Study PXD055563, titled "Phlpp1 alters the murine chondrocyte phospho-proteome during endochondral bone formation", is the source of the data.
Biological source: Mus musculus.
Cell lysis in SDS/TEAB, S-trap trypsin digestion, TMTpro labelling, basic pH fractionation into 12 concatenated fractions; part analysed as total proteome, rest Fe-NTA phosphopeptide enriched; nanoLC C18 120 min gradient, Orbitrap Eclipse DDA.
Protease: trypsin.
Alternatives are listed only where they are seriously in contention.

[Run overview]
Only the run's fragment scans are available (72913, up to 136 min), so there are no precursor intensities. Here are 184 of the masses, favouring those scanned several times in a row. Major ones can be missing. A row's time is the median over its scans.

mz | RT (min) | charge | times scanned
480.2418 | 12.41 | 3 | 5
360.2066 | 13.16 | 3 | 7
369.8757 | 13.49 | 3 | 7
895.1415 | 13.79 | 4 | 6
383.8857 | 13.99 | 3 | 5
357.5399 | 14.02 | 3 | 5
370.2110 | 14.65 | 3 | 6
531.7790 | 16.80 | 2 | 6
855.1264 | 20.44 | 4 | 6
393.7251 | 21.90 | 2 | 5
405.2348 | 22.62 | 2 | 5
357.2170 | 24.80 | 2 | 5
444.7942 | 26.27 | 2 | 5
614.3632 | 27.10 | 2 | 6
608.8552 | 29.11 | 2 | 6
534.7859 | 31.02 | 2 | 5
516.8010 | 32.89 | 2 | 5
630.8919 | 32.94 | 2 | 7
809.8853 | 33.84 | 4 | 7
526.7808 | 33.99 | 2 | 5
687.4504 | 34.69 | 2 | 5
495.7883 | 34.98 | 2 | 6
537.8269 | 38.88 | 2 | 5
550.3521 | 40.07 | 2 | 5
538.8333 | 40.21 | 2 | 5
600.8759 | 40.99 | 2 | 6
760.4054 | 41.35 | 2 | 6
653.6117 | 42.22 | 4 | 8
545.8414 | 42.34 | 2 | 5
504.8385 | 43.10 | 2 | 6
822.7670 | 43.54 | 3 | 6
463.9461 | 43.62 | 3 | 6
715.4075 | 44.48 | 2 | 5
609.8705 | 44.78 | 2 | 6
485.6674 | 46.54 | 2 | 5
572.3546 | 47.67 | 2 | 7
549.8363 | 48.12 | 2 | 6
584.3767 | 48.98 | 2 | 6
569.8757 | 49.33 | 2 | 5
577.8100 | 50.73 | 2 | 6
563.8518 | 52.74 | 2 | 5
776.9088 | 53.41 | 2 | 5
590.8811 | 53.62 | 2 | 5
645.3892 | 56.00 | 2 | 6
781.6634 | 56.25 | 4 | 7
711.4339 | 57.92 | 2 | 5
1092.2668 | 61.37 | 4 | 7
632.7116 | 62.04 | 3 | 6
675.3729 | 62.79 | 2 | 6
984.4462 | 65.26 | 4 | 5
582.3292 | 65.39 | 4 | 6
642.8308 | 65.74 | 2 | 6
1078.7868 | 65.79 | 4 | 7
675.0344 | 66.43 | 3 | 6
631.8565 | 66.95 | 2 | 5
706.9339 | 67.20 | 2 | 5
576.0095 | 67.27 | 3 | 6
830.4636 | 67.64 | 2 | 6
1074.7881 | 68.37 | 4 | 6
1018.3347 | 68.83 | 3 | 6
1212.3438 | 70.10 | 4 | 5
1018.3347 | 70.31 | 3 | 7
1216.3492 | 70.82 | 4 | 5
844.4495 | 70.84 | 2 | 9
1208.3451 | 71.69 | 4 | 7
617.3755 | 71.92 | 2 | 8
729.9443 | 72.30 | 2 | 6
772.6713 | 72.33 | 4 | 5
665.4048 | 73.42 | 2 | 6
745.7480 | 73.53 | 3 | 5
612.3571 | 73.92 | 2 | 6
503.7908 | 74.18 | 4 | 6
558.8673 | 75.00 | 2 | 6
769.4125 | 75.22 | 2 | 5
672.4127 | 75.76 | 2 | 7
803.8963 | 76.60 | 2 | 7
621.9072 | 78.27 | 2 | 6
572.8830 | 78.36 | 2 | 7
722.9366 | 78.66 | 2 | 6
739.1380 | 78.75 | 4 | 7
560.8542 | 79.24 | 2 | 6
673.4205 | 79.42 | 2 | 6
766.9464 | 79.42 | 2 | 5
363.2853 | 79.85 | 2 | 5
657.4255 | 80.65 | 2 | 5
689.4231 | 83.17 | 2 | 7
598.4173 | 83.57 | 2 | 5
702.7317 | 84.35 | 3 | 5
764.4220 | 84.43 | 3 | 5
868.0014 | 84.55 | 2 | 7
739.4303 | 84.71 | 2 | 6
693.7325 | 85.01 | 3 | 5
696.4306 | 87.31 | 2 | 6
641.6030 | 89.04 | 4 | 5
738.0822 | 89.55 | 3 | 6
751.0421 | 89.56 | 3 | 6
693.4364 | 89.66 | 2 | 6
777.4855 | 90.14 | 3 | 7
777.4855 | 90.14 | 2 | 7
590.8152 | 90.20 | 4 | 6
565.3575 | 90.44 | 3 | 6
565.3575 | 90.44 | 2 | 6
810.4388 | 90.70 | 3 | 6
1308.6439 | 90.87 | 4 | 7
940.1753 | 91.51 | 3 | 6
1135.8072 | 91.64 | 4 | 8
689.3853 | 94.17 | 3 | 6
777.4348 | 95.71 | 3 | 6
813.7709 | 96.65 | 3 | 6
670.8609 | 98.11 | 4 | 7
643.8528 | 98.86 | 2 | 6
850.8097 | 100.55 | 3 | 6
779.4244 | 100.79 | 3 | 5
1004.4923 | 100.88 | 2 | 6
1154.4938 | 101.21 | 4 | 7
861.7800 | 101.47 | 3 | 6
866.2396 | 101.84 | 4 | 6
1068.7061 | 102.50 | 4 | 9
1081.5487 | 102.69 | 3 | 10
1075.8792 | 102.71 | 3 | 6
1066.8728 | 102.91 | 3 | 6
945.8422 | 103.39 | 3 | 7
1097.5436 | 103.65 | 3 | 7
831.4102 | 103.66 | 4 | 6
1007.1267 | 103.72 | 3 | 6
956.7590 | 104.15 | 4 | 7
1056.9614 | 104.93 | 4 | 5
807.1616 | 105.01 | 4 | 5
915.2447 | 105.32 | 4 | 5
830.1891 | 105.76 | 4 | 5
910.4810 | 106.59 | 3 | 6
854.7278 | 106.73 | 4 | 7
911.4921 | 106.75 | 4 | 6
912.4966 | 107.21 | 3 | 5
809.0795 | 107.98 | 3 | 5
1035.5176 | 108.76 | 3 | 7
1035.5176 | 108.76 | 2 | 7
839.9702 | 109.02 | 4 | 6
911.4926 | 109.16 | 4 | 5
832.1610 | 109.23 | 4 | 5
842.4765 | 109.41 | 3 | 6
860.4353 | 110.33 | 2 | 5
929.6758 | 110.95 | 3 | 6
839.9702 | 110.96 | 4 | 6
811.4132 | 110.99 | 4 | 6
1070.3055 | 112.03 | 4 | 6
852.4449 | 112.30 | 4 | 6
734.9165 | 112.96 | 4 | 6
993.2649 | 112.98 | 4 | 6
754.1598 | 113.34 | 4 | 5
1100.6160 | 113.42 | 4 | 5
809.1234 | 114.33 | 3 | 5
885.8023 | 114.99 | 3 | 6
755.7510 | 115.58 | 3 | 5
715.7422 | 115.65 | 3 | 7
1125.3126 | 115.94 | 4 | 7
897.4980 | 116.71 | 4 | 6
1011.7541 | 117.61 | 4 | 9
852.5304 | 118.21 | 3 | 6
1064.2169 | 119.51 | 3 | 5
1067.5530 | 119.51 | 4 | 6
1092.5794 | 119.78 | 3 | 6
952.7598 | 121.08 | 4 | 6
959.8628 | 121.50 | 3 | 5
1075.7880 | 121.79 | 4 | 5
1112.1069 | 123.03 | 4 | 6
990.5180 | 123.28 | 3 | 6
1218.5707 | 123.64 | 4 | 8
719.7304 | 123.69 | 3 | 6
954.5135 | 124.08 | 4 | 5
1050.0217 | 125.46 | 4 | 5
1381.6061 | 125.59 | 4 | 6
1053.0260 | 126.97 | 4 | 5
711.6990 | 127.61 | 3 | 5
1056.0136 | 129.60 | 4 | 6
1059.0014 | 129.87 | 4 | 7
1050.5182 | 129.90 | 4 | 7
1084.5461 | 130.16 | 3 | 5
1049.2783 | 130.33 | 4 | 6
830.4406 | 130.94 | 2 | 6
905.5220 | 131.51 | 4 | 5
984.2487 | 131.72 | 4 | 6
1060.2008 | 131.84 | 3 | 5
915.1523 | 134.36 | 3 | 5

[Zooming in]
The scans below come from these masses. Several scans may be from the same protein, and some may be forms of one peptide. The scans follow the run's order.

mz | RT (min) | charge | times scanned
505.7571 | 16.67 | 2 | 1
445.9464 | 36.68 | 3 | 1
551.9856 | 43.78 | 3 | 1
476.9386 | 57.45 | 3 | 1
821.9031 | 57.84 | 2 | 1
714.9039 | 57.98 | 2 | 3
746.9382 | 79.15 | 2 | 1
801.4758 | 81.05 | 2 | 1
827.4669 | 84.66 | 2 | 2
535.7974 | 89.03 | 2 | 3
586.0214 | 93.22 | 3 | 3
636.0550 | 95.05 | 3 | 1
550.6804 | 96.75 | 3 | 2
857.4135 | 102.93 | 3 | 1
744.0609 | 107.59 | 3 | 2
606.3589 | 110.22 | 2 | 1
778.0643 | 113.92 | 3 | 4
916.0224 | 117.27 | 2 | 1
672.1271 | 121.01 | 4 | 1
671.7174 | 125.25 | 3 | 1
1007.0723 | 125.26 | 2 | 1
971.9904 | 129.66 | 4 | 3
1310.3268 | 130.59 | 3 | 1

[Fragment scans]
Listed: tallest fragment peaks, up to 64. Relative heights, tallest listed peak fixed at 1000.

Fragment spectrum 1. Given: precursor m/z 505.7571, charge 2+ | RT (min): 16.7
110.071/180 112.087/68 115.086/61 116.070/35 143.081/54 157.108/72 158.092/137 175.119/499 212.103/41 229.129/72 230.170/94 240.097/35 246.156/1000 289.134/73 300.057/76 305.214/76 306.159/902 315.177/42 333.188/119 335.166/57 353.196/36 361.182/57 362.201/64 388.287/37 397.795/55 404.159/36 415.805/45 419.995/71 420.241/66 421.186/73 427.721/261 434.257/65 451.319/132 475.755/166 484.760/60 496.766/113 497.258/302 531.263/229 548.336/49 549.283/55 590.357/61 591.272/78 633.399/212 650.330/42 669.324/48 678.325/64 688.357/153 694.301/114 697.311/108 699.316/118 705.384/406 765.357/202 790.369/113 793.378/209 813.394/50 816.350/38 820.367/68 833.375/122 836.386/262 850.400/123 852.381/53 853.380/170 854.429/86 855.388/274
Fragment ions: none made
Proposed peptide: no confident match

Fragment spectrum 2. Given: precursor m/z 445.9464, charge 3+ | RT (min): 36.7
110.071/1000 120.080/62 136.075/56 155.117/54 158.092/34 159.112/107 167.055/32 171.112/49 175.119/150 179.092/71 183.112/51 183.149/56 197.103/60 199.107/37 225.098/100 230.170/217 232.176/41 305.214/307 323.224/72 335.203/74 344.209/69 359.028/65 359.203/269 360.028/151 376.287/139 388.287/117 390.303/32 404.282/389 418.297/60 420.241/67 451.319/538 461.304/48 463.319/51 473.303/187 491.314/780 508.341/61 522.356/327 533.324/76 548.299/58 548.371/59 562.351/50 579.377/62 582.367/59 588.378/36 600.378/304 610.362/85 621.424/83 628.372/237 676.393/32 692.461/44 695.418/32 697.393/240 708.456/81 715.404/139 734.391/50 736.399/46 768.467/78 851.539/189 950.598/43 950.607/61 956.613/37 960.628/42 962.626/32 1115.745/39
Fragment ions: immonium H = 110.071 | int. VA = 171.112 | int. SH-CO = 197.103 | int. SH = 225.098 | whole tag = 305.214 | a1 = 376.287 | b1 = 404.282 | y1 = 451.319 | a2 = 463.319 | b2-H2O = 473.303 | b2 = 491.314 | y2 = 522.356 | a3 = 600.378 | b3-H2O = 610.362 | y3 = 621.424 | b3 = 628.372 | b4-H2O = 697.393 | y4 = 708.456 | b4 = 715.404
Proposed peptide: [TMTpro]-VSHSVAK[TMTpro]
ID confidence: 99%
Protein: E3 ubiquitin-protein ligase ARIH2 (Arih2, Q9Z1K6)

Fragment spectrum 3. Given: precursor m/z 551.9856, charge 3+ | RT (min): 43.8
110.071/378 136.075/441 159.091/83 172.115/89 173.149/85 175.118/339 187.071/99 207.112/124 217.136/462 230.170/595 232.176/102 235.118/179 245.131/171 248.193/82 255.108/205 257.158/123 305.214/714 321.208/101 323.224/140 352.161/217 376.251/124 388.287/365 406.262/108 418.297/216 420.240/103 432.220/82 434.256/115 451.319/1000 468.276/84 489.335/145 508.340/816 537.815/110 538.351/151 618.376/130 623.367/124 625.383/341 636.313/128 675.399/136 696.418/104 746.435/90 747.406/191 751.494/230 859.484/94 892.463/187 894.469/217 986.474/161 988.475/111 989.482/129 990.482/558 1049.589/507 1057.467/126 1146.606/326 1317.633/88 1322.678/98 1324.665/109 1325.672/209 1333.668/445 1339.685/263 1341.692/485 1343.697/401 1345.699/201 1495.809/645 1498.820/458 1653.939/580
Fragment ions: whole tag = 305.214 | b1 = 418.297 | y1 = 451.319 | b2 = 489.335 | y2 = 508.340 | b3 = 618.376 | y3 = 623.367 | b4 = 675.399 | b5 = 746.435 | b8 = 1146.606 | prec = 1653.939
Proposed peptide: [TMTpro]-LAEGAERDGK[TMTpro]
ID confidence: 99%
Protein: Coatomer subunit beta' (Copb2, O55029)

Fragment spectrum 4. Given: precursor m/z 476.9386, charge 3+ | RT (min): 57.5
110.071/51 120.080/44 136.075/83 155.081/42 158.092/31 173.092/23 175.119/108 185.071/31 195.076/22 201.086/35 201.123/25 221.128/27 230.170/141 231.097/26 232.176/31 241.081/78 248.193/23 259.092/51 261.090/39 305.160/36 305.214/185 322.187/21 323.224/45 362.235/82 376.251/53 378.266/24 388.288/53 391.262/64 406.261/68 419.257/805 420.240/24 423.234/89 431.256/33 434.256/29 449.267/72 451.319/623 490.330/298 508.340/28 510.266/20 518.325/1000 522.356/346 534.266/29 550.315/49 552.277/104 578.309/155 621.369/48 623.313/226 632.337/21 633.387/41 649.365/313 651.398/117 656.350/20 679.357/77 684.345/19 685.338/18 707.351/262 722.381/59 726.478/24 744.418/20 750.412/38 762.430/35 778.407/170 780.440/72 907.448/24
Fragment ions: int. EA-CO = 173.092 | int. EA = 201.086 | int. EE-CO = 231.097 | int. EE-H2O = 241.081 | int. EE = 259.092 | int. ME = 261.090 | whole tag = 305.214 | a1 = 391.262 | b1 = 419.257 | y1 = 451.319 | a2 = 490.330 | b2 = 518.325 | y2 = 522.356 | a3 = 621.369 | b3-NH3 = 632.337 | y3-H2O = 633.387 | b3 = 649.365 | y3 = 651.398 | a4 = 750.412 | y4-H2O = 762.430 | b4 = 778.407 | y4 = 780.440 | b5 = 907.448
Proposed peptide: [TMTpro]-NVMEEAK[TMTpro]
ID confidence: 99%
Protein: Coatomer subunit beta' (Copb2, O55029)

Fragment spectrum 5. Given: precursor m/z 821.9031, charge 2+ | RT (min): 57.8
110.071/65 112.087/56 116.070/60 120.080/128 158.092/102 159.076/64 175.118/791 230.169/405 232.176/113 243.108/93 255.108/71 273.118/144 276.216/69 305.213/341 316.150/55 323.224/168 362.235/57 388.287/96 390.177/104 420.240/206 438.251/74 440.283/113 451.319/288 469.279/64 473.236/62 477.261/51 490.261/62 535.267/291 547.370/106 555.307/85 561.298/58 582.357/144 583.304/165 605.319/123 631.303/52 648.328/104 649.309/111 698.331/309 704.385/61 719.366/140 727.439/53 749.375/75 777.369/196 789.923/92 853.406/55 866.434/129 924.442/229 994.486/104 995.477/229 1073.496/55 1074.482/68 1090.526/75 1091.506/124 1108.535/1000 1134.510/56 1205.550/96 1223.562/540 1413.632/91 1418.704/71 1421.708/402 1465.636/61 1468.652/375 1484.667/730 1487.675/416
Fragment ions: immonium R-NH3 = 112.087 | immonium F = 120.080 | y1-NH3 = 158.092 | int. AS = 159.076 | y1 = 175.118 | int. NQ = 243.108 | y2-NH3 = 273.118 | whole tag = 305.213 | int. SLD = 316.150 | int. NQF = 390.177 | b1 = 420.240 | y4-NH3 = 473.236 | y4 = 490.261 | b2 = 535.267 | y5 = 561.298 | b3-H2O = 631.303 | y6 = 648.328 | b3 = 649.309 | y7 = 719.366 | a4 = 749.375 | b4 = 777.369 | y8 = 866.434 | b5 = 924.442 | y9 = 994.486 | b6 = 995.477 | y10-H2O = 1090.526 | y10-NH3 = 1091.506 | y10 = 1108.535 | y11-H2O = 1205.550 | y11 = 1223.562
Proposed peptide: [TMTpro]-DN[Deamidated]NQFASASLDR
ID confidence: 99%
Protein: Coatomer subunit beta' (Copb2, O55029)

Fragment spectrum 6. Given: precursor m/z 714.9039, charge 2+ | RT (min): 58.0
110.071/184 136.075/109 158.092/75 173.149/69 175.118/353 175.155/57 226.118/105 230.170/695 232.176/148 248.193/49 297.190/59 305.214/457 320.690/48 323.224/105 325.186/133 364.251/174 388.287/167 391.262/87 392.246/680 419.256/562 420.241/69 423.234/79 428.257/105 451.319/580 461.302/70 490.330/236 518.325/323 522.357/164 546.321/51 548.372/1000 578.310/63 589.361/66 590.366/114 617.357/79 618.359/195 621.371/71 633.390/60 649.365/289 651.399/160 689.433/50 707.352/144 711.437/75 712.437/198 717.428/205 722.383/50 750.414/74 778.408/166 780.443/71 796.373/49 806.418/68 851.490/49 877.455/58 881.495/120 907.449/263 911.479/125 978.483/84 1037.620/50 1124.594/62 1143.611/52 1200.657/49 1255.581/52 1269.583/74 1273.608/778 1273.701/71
Same neutral mass as scan 4, at another charge. Shared peaks include scan 4's b2, b3, b4, b5, y1, y2, y3 and y4.
Fragment ions: whole tag = 305.214 | a1 = 391.262 | b1 = 419.256 | y1 = 451.319 | a2 = 490.330 | b2 = 518.325 | y2 = 522.357 | a3 = 621.371 | y3-H2O = 633.390 | b3 = 649.365 | y3 = 651.399 | a4 = 750.414 | b4 = 778.408 | y4 = 780.443 | b5 = 907.449 | y5 = 911.479 | b6 = 978.483
Proposed peptide: [TMTpro]-NVMEEAK[TMTpro]
ID confidence: 99%
Protein: Coatomer subunit beta' (Copb2, O55029)

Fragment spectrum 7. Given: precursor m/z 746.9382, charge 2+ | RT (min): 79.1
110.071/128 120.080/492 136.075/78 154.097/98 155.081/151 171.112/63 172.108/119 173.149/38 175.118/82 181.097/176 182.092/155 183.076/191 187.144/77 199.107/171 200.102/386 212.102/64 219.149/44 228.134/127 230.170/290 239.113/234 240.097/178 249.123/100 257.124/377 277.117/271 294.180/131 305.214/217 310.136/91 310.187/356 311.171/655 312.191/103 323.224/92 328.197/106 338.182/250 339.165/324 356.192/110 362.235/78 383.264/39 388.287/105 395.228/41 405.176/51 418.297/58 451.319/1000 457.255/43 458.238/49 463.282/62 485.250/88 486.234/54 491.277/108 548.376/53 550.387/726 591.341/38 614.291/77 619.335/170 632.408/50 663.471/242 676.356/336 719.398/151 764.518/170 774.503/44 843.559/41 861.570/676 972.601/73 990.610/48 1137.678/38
Fragment ions: immonium F = 120.080 | int. PT-CO = 171.112 | a2 = 172.108 | int. PT-H2O = 181.097 | b2-H2O = 182.092 | b2-NH3 = 183.076 | int. PT = 199.107 | b2 = 200.102 | int. AGV = 228.134 | b3-H2O = 239.113 | b3-NH3 = 240.097 | int. FE-CO = 249.123 | b3 = 257.124 | int. FE = 277.117 | int. PTI-H2O = 294.180 | whole tag = 305.214 | int. PTI = 312.191 | a4 = 328.197 | b4-H2O = 338.182 | b4-NH3 = 339.165 | b4 = 356.192 | y1 = 451.319 | b5-H2O = 485.250 | b5-NH3 = 486.234 | y2 = 550.387 | b6-H2O = 614.291 | y3 = 663.471 | y4 = 764.518 | y5-H2O = 843.559 | y5 = 861.570 | y6-H2O = 972.601 | y6 = 990.610 | y7 = 1137.678
Proposed peptide: QAGVFEPTIVK[TMTpro]
ID confidence: 99%
Protein: T-complex protein 1 subunit alpha (Tcp1, P11983)

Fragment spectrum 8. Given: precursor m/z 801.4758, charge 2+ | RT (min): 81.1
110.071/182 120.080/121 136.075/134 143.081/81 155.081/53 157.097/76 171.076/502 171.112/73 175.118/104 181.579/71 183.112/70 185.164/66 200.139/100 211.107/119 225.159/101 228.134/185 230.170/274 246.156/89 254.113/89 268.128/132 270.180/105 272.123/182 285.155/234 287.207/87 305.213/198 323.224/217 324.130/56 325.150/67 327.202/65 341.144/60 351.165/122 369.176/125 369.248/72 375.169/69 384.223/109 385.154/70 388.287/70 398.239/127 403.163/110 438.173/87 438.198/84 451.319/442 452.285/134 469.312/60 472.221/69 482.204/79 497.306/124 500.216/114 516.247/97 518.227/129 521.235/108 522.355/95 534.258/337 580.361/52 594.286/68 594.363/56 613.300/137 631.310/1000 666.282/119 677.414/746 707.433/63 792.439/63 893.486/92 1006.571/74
Fragment ions: b2 = 171.112 | b3 = 270.180 | int. GVQ = 285.155 | whole tag = 305.213 | int. VQV = 327.202 | int. GVQV = 384.223 | b4 = 398.239 | y1 = 451.319 | a5 = 469.312 | b5 = 497.306 | y2 = 580.361 | y3 = 677.414 | y4 = 792.439 | y5 = 893.486 | y6 = 1006.571
Proposed peptide: LGVQVVITDPEK[TMTpro]
ID confidence: 99%
Protein: T-complex protein 1 subunit alpha (Tcp1, P11983)

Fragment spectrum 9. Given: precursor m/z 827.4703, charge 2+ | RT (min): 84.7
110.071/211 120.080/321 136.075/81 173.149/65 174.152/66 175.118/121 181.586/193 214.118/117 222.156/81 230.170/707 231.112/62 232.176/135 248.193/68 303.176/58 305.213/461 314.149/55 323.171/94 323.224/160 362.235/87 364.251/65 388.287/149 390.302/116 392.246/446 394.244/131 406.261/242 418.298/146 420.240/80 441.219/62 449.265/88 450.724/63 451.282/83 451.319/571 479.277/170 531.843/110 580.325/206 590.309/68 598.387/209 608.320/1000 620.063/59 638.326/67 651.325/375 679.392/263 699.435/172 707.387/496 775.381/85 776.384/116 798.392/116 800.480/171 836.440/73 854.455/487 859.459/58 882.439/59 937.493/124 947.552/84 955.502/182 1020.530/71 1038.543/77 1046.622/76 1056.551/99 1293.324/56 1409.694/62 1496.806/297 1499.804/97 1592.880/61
Fragment ions: immonium F = 120.080 | whole tag = 305.213 | a1 = 364.251 | b1 = 392.246 | a2 = 451.282 | y1 = 451.319 | b2 = 479.277 | a3 = 580.325 | b3-H2O = 590.309 | y2 = 598.387 | b3 = 608.320 | a4 = 679.392 | y3 = 699.435 | b4 = 707.387 | y4 = 800.480 | b5-H2O = 836.440 | b5 = 854.455 | b6-H2O = 937.493 | y5 = 947.552 | b6 = 955.502 | b7-H2O = 1038.543 | y6 = 1046.622 | b7 = 1056.551
Proposed peptide: [TMTpro]-SSEVFTTFK[TMTpro]
ID confidence: 99%
Protein: Alpha-taxilin (Txlna, Q6PAM1)

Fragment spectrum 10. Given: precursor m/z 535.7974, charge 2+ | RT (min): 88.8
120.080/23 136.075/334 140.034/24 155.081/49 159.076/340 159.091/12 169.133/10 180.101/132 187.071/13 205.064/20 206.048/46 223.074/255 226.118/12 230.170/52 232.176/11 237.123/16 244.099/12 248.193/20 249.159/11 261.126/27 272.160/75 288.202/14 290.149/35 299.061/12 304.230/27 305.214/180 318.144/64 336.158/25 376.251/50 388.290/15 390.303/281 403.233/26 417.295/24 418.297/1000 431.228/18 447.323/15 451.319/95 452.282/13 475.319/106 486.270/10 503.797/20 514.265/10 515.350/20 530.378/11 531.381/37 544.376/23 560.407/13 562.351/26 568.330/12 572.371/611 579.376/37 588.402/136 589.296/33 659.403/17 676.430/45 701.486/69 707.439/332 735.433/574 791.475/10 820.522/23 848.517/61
Fragment ions: immonium Y = 136.075 | int. PG = 155.081 | y2-CH4SO = 159.076 | y2-H2O = 205.064 | y2 = 223.074 | int. LM[Oxidation] = 261.126 | y3-CH4SO = 272.160 | whole tag = 305.214 | int. PGY = 318.144 | y3 = 336.158 | a1 = 390.303 | b1 = 418.297 | int. PGYL = 431.228 | prec-CH4SO^2 = 503.797 | b2 = 515.350 | a3 = 544.376 | b3 = 572.371 | y6-CH4SO = 589.296 | a4 = 707.439 | b4 = 735.433 | a5 = 820.522 | b5 = 848.517
Proposed peptide: [TMTpro]-LPGYLM[Oxidation]G
ID confidence: 95%
Protein: Oligosaccharyltransferase complex subunit OSTC (Ostc, Q78XF5)

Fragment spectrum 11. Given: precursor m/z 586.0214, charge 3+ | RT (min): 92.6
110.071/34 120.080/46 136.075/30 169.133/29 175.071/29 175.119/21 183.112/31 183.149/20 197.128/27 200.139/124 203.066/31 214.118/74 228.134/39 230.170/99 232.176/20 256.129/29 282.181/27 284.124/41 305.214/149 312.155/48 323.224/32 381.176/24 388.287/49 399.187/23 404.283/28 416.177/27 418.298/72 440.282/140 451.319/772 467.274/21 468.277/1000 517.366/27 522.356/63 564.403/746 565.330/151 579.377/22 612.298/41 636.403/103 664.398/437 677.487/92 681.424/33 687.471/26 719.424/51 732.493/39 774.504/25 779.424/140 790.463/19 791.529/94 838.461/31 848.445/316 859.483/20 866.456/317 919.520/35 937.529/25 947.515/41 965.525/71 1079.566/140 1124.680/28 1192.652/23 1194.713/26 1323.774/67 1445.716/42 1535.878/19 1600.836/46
Fragment ions: immonium Y = 136.075 | int. PV-CO = 169.133 | int. N[Deamidated]S-CO = 175.071 | int. PV = 197.128 | int. NI-CO = 200.139 | int. N[Deamidated]S = 203.066 | int. VN = 214.118 | int. NI = 228.134 | whole tag = 305.214 | int. PVN[Deamidated] = 312.155 | int. PVN[Deamidated]S = 399.187 | int. N[Deamidated]SVN = 416.177 | a1 = 440.282 | y1 = 451.319 | b1 = 468.277 | y2 = 564.403 | b2 = 565.330 | int. PVN[Deamidated]SVN = 612.298 | a3 = 636.403 | b3 = 664.398 | y3 = 677.487 | y4-NH3 = 774.504 | b4 = 779.424 | y4 = 791.529 | a5 = 838.461 | b5-H2O = 848.445 | b5 = 866.456 | a6 = 937.529 | b6-H2O = 947.515 | b6 = 965.525 | b7 = 1079.566 | b8 = 1192.652
Proposed peptide: [TMTpro]-YPVN[Deamidated]SVNILK[TMTpro]
ID confidence: 99%
Protein: T-complex protein 1 subunit alpha (Tcp1, P11983)

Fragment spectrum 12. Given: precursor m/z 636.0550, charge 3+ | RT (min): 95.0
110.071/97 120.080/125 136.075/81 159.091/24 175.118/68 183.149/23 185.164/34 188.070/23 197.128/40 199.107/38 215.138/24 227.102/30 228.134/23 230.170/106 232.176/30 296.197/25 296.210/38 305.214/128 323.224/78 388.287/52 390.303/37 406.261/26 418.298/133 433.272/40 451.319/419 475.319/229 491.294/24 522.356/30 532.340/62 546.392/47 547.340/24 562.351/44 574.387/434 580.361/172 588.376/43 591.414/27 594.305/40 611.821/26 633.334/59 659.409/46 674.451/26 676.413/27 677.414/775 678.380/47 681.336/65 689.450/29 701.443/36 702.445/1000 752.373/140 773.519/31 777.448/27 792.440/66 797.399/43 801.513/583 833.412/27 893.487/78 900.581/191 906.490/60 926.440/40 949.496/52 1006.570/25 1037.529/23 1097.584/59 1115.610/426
Relative to scan 8, this peptide measures about 304.21 Da heavier. Shared peaks include that scan's y1, y2, y3, y4, y5 and y6. Shifted by that mass: that scan's b2 to 475.319, b3 to 574.387, b4 to 702.445, b5 to 801.513.
Fragment ions: int. IT-H2O = 197.128 | int. PE-CO = 199.107 | int. IT = 215.138 | int. PE = 227.102 | int. VQ = 228.134 | whole tag = 305.214 | a1 = 390.303 | b1 = 418.298 | y1 = 451.319 | b2 = 475.319 | a3 = 546.392 | y2-H2O = 562.351 | b3 = 574.387 | y2 = 580.361 | y3-H2O = 659.409 | a4 = 674.451 | y3 = 677.414 | b4 = 702.445 | a5 = 773.519 | y4 = 792.440 | b5 = 801.513 | y5 = 893.487 | b6 = 900.581 | y6 = 1006.570
Proposed peptide: [TMTpro]-LGVQVVITDPEK[TMTpro]
ID confidence: 99%
Protein: T-complex protein 1 subunit alpha (Tcp1, P11983)

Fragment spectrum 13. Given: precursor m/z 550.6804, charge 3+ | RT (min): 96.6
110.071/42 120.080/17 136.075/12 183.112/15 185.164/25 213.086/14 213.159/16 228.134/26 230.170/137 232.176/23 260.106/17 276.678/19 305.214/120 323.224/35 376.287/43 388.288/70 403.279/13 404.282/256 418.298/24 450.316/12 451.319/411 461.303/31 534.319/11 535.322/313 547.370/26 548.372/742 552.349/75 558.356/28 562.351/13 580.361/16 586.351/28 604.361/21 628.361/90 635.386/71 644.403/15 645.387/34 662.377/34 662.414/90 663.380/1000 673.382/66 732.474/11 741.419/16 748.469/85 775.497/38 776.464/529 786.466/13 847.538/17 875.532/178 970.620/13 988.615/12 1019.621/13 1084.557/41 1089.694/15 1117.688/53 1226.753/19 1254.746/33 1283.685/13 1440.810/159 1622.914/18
Fragment ions: int. IV-CO = 185.164 | int. IV = 213.159 | int. IN = 228.134 | int. MQ = 260.106 | whole tag = 305.214 | a1 = 376.287 | b1 = 404.282 | y1 = 451.319 | b2 = 535.322 | y2 = 548.372 | y7^2 = 558.356 | a3 = 635.386 | y3-H2O = 644.403 | y3-NH3 = 645.387 | y3 = 662.414 | b3 = 663.380 | a4 = 748.469 | y4 = 775.497 | b4 = 776.464 | a5 = 847.538 | b5 = 875.532 | b6 = 988.615
Proposed peptide: [TMTpro]-VMQIVINPK[TMTpro]
ID confidence: 99%
Protein: Coatomer subunit beta' (Copb2, O55029)

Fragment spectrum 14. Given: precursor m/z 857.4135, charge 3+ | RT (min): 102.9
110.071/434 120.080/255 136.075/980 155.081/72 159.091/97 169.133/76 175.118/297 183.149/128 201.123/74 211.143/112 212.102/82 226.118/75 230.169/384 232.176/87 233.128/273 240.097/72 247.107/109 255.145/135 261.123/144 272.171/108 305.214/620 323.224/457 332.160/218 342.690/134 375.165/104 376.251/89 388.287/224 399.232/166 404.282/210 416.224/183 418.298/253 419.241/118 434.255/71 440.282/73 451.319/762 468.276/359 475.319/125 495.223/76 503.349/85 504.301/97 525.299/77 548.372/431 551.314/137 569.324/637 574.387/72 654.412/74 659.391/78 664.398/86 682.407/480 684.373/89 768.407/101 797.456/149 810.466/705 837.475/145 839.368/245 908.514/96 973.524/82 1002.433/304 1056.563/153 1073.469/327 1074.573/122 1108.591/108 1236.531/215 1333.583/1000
Fragment ions: immonium Y = 136.075 | int. GP = 155.081 | y1 = 175.118 | int. YP-CO = 233.128 | y2-NH3 = 255.145 | int. YP = 261.123 | y2 = 272.171 | whole tag = 305.214 | int. PYA = 332.160 | y4 = 416.224 | a1 = 440.282 | b1 = 468.276 | int. YPYA = 495.223 | b2-H2O = 551.314 | b2 = 569.324 | a3 = 654.412 | b3-H2O = 664.398 | b3 = 682.407 | b4 = 810.466 | y7 = 839.368 | b5 = 973.524 | y8 = 1002.433 | b6-H2O = 1056.563 | y9 = 1073.469 | b6 = 1074.573 | y10 = 1236.531 | y11 = 1333.583
Proposed peptide: [TMTpro]-YTLQYTYPYAYYMESGPR
ID confidence: 99%
Protein: E3 ubiquitin-protein ligase ARIH2 (Arih2, Q9Z1K6)

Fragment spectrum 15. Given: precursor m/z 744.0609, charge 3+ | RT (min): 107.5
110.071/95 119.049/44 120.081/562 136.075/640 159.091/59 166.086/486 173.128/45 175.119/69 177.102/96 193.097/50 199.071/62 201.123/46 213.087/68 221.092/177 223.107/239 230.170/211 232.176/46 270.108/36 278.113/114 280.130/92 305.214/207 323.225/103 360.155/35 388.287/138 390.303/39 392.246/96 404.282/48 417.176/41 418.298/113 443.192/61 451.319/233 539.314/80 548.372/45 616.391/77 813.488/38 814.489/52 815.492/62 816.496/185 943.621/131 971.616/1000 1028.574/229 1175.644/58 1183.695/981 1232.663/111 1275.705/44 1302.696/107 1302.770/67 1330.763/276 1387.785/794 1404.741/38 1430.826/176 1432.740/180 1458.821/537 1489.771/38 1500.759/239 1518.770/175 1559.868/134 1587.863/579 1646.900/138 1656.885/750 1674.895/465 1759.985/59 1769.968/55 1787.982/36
Fragment ions: immonium F = 120.081 | immonium Y = 136.075 | y1 = 166.086 | int. SI-CO = 173.128 | int. YG-CO = 193.097 | int. SI = 201.123 | int. PD = 213.087 | int. YG = 221.092 | y2 = 223.107 | int. YGG = 278.113 | y3 = 280.130 | whole tag = 305.214 | int. PDF = 360.155 | b1 = 392.246 | int. PDFG = 417.176 | y4 = 443.192 | b2 = 539.314 | a3 = 943.621 | b3 = 971.616 | b5 = 1183.695 | a6 = 1302.770 | b6 = 1330.763 | b7 = 1387.785 | a8 = 1430.826 | b8 = 1458.821 | a9 = 1559.868 | b9 = 1587.863 | a10 = 1646.900 | b10-H2O = 1656.885 | b10 = 1674.895 | a11 = 1759.985 | b11-H2O = 1769.968 | b11 = 1787.982
Proposed peptide: [TMTpro]-SFK[TMTpro]PDFGAESIYGGF
ID confidence: 99%
Protein: Coatomer subunit beta' (Copb2, O55029)

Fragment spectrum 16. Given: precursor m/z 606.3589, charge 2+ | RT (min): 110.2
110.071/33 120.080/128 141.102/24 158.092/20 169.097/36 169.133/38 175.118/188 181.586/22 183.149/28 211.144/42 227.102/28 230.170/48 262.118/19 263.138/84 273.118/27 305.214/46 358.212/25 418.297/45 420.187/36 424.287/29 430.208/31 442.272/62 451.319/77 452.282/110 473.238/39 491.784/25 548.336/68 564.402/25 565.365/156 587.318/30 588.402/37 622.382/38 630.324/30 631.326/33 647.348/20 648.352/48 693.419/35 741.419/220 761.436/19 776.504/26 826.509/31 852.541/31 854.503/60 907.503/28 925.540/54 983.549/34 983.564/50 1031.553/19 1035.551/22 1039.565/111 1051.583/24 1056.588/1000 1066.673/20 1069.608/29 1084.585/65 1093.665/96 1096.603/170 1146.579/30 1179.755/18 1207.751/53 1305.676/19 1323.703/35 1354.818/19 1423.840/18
Fragment ions: immonium F = 120.080 | y1-NH3 = 158.092 | y1 = 175.118 | y2-NH3 = 273.118 | whole tag = 305.214 | y3-NH3 = 420.187 | a1 = 424.287 | b1 = 452.282 | b2 = 565.365 | y5-NH3 = 630.324 | y5 = 647.348
Proposed peptide: [TMTpro]-FLPLFDR
ID confidence: 90%
Protein: 10 kDa heat shock protein, mitochondrial (Hspe1, Q64433)

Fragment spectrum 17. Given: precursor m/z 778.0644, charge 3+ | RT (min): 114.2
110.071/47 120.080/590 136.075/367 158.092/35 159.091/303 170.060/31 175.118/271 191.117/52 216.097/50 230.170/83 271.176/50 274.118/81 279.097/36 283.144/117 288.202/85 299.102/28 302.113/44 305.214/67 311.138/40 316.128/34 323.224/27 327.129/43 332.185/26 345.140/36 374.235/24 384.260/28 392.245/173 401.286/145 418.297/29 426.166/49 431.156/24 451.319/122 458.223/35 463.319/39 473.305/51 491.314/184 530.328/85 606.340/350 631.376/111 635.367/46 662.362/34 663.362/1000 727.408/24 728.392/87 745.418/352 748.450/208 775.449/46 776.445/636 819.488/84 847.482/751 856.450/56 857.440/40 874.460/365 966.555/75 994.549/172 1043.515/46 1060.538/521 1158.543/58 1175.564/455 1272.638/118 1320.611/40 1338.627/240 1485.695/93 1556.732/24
Fragment ions: immonium F = 120.080 | immonium Y = 136.075 | y1-NH3 = 158.092 | immonium W = 159.091 | y1 = 175.118 | int. NT = 216.097 | y2-NH3 = 271.176 | int. DW-CO = 274.118 | int. YD = 279.097 | int. FY-CO = 283.144 | y2 = 288.202 | int. DW = 302.113 | whole tag = 305.214 | int. FY = 311.138 | int. WE = 316.128 | int. ENT-H2O = 327.129 | int. ENT = 345.140 | y3-NH3 = 384.260 | b1 = 392.245 | y3 = 401.286 | int. FYD = 426.166 | int. DWE = 431.156 | int. NTEL = 458.223 | a2 = 463.319 | b2-H2O = 473.305 | b2 = 491.314 | y4 = 530.328 | b3 = 606.340 | y5 = 631.376 | a4 = 635.367 | b4 = 663.362 | y6-H2O = 727.408 | y6-NH3 = 728.392 | y6 = 745.418 | a5 = 748.450 | b5 = 776.445 | a6 = 819.488 | b6 = 847.482 | y7-H2O = 856.450 | y7-NH3 = 857.440 | y7 = 874.460 | a7 = 966.555 | b7 = 994.549 | y8-NH3 = 1043.515 | y8 = 1060.538 | y9-NH3 = 1158.543 | y9 = 1175.564 | b9 = 1272.638 | y10-H2O = 1320.611 | y10 = 1338.627 | y11 = 1485.695 | y12 = 1556.732
Proposed peptide: [TMTpro]-SVN[Deamidated]GLAFYDWENTELIR
ID confidence: 99%
Protein: Coatomer subunit beta' (Copb2, O55029)

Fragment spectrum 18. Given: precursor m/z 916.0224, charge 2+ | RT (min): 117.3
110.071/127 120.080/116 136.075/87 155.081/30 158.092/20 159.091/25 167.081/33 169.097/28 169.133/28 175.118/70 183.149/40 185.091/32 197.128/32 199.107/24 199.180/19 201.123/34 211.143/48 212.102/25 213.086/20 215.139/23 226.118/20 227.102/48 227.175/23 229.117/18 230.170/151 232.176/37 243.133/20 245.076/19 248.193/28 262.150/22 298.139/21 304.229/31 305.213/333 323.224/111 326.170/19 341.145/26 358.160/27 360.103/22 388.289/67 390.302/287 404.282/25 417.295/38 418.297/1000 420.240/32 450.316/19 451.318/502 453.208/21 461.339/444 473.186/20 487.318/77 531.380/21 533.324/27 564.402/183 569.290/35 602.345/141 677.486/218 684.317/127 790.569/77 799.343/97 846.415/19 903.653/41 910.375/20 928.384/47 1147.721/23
Fragment ions: int. LI-CO = 199.180 | int. EL-CO = 215.139 | int. LI = 227.175 | int. EL = 243.133 | int. DE = 245.076 | whole tag = 305.213 | int. DEL = 358.160 | int. DDE = 360.103 | a1 = 390.302 | b1 = 418.297 | y1 = 451.318 | int. DDEL = 473.186 | y2 = 564.402 | b2 = 569.290 | y3 = 677.486 | b3 = 684.317 | y4 = 790.569 | b4 = 799.343 | y5 = 903.653 | b5-H2O = 910.375 | b5 = 928.384 | y7 = 1147.721
Proposed peptide: [TMTpro]-IC[Trioxidation]DDELILIK[TMTpro]
ID confidence: 90%
Protein: T-complex protein 1 subunit alpha (Tcp1, P11983)

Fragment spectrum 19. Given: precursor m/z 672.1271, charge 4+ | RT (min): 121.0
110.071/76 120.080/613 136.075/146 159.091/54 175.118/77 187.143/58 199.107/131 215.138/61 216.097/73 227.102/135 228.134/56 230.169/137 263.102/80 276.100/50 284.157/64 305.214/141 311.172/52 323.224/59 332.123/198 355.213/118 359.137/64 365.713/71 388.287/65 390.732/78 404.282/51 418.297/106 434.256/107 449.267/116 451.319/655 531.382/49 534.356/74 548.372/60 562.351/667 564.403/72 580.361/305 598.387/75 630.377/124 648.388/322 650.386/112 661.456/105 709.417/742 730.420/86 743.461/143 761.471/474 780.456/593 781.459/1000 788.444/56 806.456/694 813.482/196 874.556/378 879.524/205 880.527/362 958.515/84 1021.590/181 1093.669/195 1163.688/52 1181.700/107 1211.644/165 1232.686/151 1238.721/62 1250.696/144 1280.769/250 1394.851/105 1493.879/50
Fragment ions: int. IT-CO = 187.143 | int. TP = 199.107 | int. IT = 215.138 | int. NT = 216.097 | int. PE = 227.102 | int. LN = 228.134 | int. M[Oxidation]Q = 276.100 | whole tag = 305.214 | b1 = 434.256 | y1 = 451.319 | y2-H2O = 562.351 | y2 = 580.361 | b3-H2O = 630.377 | b3 = 648.388 | b4-H2O = 743.461 | b4 = 761.471 | y4-H2O = 788.444 | y4 = 806.456 | b5 = 874.556 | b6 = 1021.590 | b8-H2O = 1232.686 | b8 = 1250.696
Proposed peptide: [TMTpro]-EITLLM[Oxidation]QTLNTLSTPEEK[TMTpro]
ID confidence: 99%
Protein: Alpha-taxilin (Txlna, Q6PAM1)

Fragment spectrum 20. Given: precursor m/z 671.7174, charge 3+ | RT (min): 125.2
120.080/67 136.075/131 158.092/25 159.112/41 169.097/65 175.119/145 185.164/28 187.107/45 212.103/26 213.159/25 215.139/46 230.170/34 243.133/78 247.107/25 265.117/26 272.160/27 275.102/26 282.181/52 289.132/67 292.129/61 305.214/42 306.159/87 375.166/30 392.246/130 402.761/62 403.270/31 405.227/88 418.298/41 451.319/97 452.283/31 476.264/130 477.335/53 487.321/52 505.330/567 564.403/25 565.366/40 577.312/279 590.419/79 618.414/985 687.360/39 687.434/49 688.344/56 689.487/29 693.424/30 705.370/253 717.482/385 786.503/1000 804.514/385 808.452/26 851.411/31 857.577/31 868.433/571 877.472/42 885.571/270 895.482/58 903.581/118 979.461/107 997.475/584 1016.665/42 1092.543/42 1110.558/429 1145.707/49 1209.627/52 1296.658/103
Fragment ions: immonium Y = 136.075 | y1-NH3 = 158.092 | int. VS-CO = 159.112 | int. VS-H2O = 169.097 | y1 = 175.119 | int. LV-CO = 185.164 | int. VS = 187.107 | int. LV = 213.159 | int. LE-CO = 215.139 | int. LE = 243.133 | int. TAV = 272.160 | y2-NH3 = 289.132 | int. YQ = 292.129 | whole tag = 305.214 | y2 = 306.159 | b1 = 392.246 | y3 = 405.227 | y4 = 476.264 | a2 = 477.335 | b2-H2O = 487.321 | b2 = 505.330 | y5 = 577.312 | a3 = 590.419 | b3 = 618.414 | y6-H2O = 687.360 | y6-NH3 = 688.344 | a4 = 689.487 | y6 = 705.370 | b4 = 717.482 | b5-H2O = 786.503 | b5 = 804.514 | y7-NH3 = 851.411 | y7 = 868.433 | b6-H2O = 885.571 | b6 = 903.581 | y8-H2O = 979.461 | y8 = 997.475 | b7 = 1016.665 | y9-H2O = 1092.543 | y9 = 1110.558 | b8 = 1145.707 | y10 = 1209.627 | y11 = 1296.658
Proposed peptide: [TMTpro]-SLLVSVLEYQTAVMR
ID confidence: 99%
Protein: Coatomer subunit beta' (Copb2, O55029)

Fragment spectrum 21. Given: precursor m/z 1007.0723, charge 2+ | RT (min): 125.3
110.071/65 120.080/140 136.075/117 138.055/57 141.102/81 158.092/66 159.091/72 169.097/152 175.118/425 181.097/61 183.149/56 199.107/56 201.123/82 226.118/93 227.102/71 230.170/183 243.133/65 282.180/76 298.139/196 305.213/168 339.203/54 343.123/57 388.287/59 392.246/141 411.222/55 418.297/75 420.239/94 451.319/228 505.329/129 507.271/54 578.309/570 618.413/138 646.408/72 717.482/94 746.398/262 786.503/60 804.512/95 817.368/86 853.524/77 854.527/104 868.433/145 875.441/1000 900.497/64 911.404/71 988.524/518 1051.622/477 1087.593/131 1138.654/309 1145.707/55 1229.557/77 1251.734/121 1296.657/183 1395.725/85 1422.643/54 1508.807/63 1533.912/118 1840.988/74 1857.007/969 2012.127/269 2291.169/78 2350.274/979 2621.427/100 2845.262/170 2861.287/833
The same neutral mass as scan 20, in a different charge state and at about the same time. Recurring here: that scan's b2, b3, b4, b5, b8, y1, y7 and y11.
Fragment ions: immonium Y = 136.075 | y1-NH3 = 158.092 | y1 = 175.118 | whole tag = 305.213 | b1 = 392.246 | b2 = 505.329 | b3 = 618.413 | b4 = 717.482 | y13-NH3^2 = 746.398 | b5-H2O = 786.503 | b5 = 804.512 | y7 = 868.433 | b8 = 1145.707 | y11 = 1296.657 | y12 = 1395.725 | y13 = 1508.807
Proposed peptide: [TMTpro]-SLLVSVLEYQTAVMR
ID confidence: 99%
Protein: Coatomer subunit beta' (Copb2, O55029)

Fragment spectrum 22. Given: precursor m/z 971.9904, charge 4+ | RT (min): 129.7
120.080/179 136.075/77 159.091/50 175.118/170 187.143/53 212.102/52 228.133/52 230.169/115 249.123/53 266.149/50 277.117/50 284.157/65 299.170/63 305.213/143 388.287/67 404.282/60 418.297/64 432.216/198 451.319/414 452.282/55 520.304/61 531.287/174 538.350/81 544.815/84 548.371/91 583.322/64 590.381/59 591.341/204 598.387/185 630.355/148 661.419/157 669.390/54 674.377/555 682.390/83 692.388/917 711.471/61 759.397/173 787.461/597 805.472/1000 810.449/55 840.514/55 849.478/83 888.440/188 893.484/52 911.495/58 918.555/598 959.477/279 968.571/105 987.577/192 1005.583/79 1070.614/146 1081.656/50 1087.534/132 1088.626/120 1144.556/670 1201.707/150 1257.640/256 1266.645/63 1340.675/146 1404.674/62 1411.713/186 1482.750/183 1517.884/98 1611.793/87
Fragment ions: immonium F = 120.080 | y1 = 175.118 | y4^2 = 266.149 | int. LAN = 299.170 | whole tag = 305.213 | y3 = 432.216 | b3 = 520.304 | y4 = 531.287 | b4 = 591.341 | y5 = 630.355 | y6 = 759.397 | y7 = 888.440 | y8 = 959.477 | y9 = 1087.534 | y10 = 1144.556 | y11 = 1257.640
Proposed peptide: [TMTpro]-ASGASILSTLANLEGEETFEATMLGQAEEVVQER
ID confidence: 85%
Protein: a variant or close relative of T-complex protein 1 subunit alpha (Tcp1, P11983)
Probably mixed in: [TMTpro]-TAIAMGM[Oxidation]AQALGPDTPFTAIAGSEIFSLEMSK[TMTpro], charge 4, m/z 971.01; its peaks: y1 = 451.319 | y2 = 538.350 | b3 = 590.381 | b4 = 661.419 | y3 = 669.390 | b6 = 849.478 | b10 = 1266.645

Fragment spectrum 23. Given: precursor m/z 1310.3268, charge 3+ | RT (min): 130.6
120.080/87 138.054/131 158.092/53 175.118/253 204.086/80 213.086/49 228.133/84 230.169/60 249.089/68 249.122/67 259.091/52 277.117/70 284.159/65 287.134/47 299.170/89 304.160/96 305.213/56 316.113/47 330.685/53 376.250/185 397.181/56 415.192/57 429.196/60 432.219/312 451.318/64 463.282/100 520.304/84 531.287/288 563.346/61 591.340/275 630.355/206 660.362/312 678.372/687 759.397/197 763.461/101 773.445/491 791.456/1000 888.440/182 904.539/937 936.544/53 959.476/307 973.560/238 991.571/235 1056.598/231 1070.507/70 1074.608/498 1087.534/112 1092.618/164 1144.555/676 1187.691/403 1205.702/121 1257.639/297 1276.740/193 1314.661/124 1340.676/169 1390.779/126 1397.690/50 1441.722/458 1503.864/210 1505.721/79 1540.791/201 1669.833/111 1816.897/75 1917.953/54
Fragment ions: immonium F = 120.080 | y1-NH3 = 158.092 | y1 = 175.118 | int. NL = 228.133 | int. TM[Oxidation] = 249.089 | int. TF = 249.122 | int. EE = 259.091 | int. FE = 277.117 | y2-NH3 = 287.134 | int. LAN = 299.170 | y2 = 304.160 | whole tag = 305.213 | int. EGE = 316.113 | b1 = 376.250 | y3-NH3 = 415.192 | int. LEGE = 429.196 | y3 = 432.219 | b2 = 463.282 | b3 = 520.304 | y4 = 531.287 | a4 = 563.346 | b4 = 591.340 | y5 = 630.355 | b5-H2O = 660.362 | b5 = 678.372 | y6 = 759.397 | a6 = 763.461 | b6-H2O = 773.445 | b6 = 791.456 | y7 = 888.440 | b7 = 904.539 | y8 = 959.476 | b8-H2O = 973.560 | b8 = 991.571 | y9-NH3 = 1070.507 | b9-H2O = 1074.608 | y9 = 1087.534 | b9 = 1092.618 | y10 = 1144.555 | b10-H2O = 1187.691 | b10 = 1205.702 | y11 = 1257.639 | b11 = 1276.740 | y12-CH4SO = 1340.676 | b12 = 1390.779 | y13-CH4SO = 1441.722 | b13 = 1503.864 | y13 = 1505.721 | y14-CH4SO = 1540.791 | y15-CH4SO = 1669.833 | y16-CH4SO = 1816.897 | y17-CH4SO = 1917.953
Proposed peptide: [TMTpro]-ASGASILSTLANLEGEETFEVTM[Oxidation]LGQAEEVVQER
ID confidence: 99%
Protein: T-complex protein 1 subunit alpha (Tcp1, P11983)

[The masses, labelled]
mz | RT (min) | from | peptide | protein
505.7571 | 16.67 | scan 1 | unknown | -
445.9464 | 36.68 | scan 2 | [TMTpro]-VSHSVAK[TMTpro] | Arih2
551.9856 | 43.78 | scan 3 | [TMTpro]-LAEGAERDGK[TMTpro] | Copb2
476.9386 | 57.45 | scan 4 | [TMTpro]-NVMEEAK[TMTpro] | Copb2
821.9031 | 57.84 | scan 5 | [TMTpro]-DN[Deamidated]NQFASASLDR | Copb2
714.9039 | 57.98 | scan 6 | [TMTpro]-NVMEEAK[TMTpro] | Copb2
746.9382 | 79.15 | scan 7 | QAGVFEPTIVK[TMTpro] | Tcp1
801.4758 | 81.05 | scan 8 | LGVQVVITDPEK[TMTpro] | Tcp1
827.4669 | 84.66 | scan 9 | [TMTpro]-SSEVFTTFK[TMTpro] | Txlna
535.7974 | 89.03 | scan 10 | [TMTpro]-LPGYLM[Oxidation]G | Ostc
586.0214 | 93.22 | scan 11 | [TMTpro]-YPVN[Deamidated]SVNILK[TMTpro] | Tcp1
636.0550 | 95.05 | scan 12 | [TMTpro]-LGVQVVITDPEK[TMTpro] | Tcp1
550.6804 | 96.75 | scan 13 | [TMTpro]-VMQIVINPK[TMTpro] | Copb2
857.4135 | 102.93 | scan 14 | [TMTpro]-YTLQYTYPYAYYMESGPR | Arih2
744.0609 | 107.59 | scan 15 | [TMTpro]-SFK[TMTpro]PDFGAESIYGGF | Copb2
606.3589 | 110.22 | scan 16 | [TMTpro]-FLPLFDR | Hspe1
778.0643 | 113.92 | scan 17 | [TMTpro]-SVN[Deamidated]GLAFYDWENTELIR | Copb2
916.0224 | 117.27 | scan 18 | [TMTpro]-IC[Trioxidation]DDELILIK[TMTpro] | Tcp1
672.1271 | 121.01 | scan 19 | [TMTpro]-EITLLM[Oxidation]QTLNTLSTPEEK[TMTpro] | Txlna
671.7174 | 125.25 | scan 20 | [TMTpro]-SLLVSVLEYQTAVMR | Copb2
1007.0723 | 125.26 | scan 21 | [TMTpro]-SLLVSVLEYQTAVMR | Copb2
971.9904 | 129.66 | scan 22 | [TMTpro]-ASGASILSTLANLEGEETFEATMLGQAEEVVQER | a variant or close relative of Tcp1
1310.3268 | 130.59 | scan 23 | [TMTpro]-ASGASILSTLANLEGEETFEVTM[Oxidation]LGQAEEVVQER | Tcp1

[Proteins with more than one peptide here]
- Scans 2 and 14: 2 peptides of E3 ubiquitin-protein ligase ARIH2 (Arih2, Q9Z1K6). These scans cover residues 85-91 and 421-438 of its 492 residues.
- Scans 3, 4, 5, 6, 13, 15, 17, 20 and 21: 7 peptides of Coatomer subunit beta' (Copb2, O55029). These scans cover residues 145-165, 423-437, 443-459, 586-600, 715-724 and 834-840 of its 905 residues.
- Scans 7, 8, 11, 12, 18, 22 and 23: 6 peptides of T-complex protein 1 subunit alpha (Tcp1, P11983) or of its close relatives.
- Scans 9 and 19: 2 peptides of Alpha-taxilin (Txlna, Q6PAM1). These scans cover residues 171-188 and 404-412 of its 554 residues.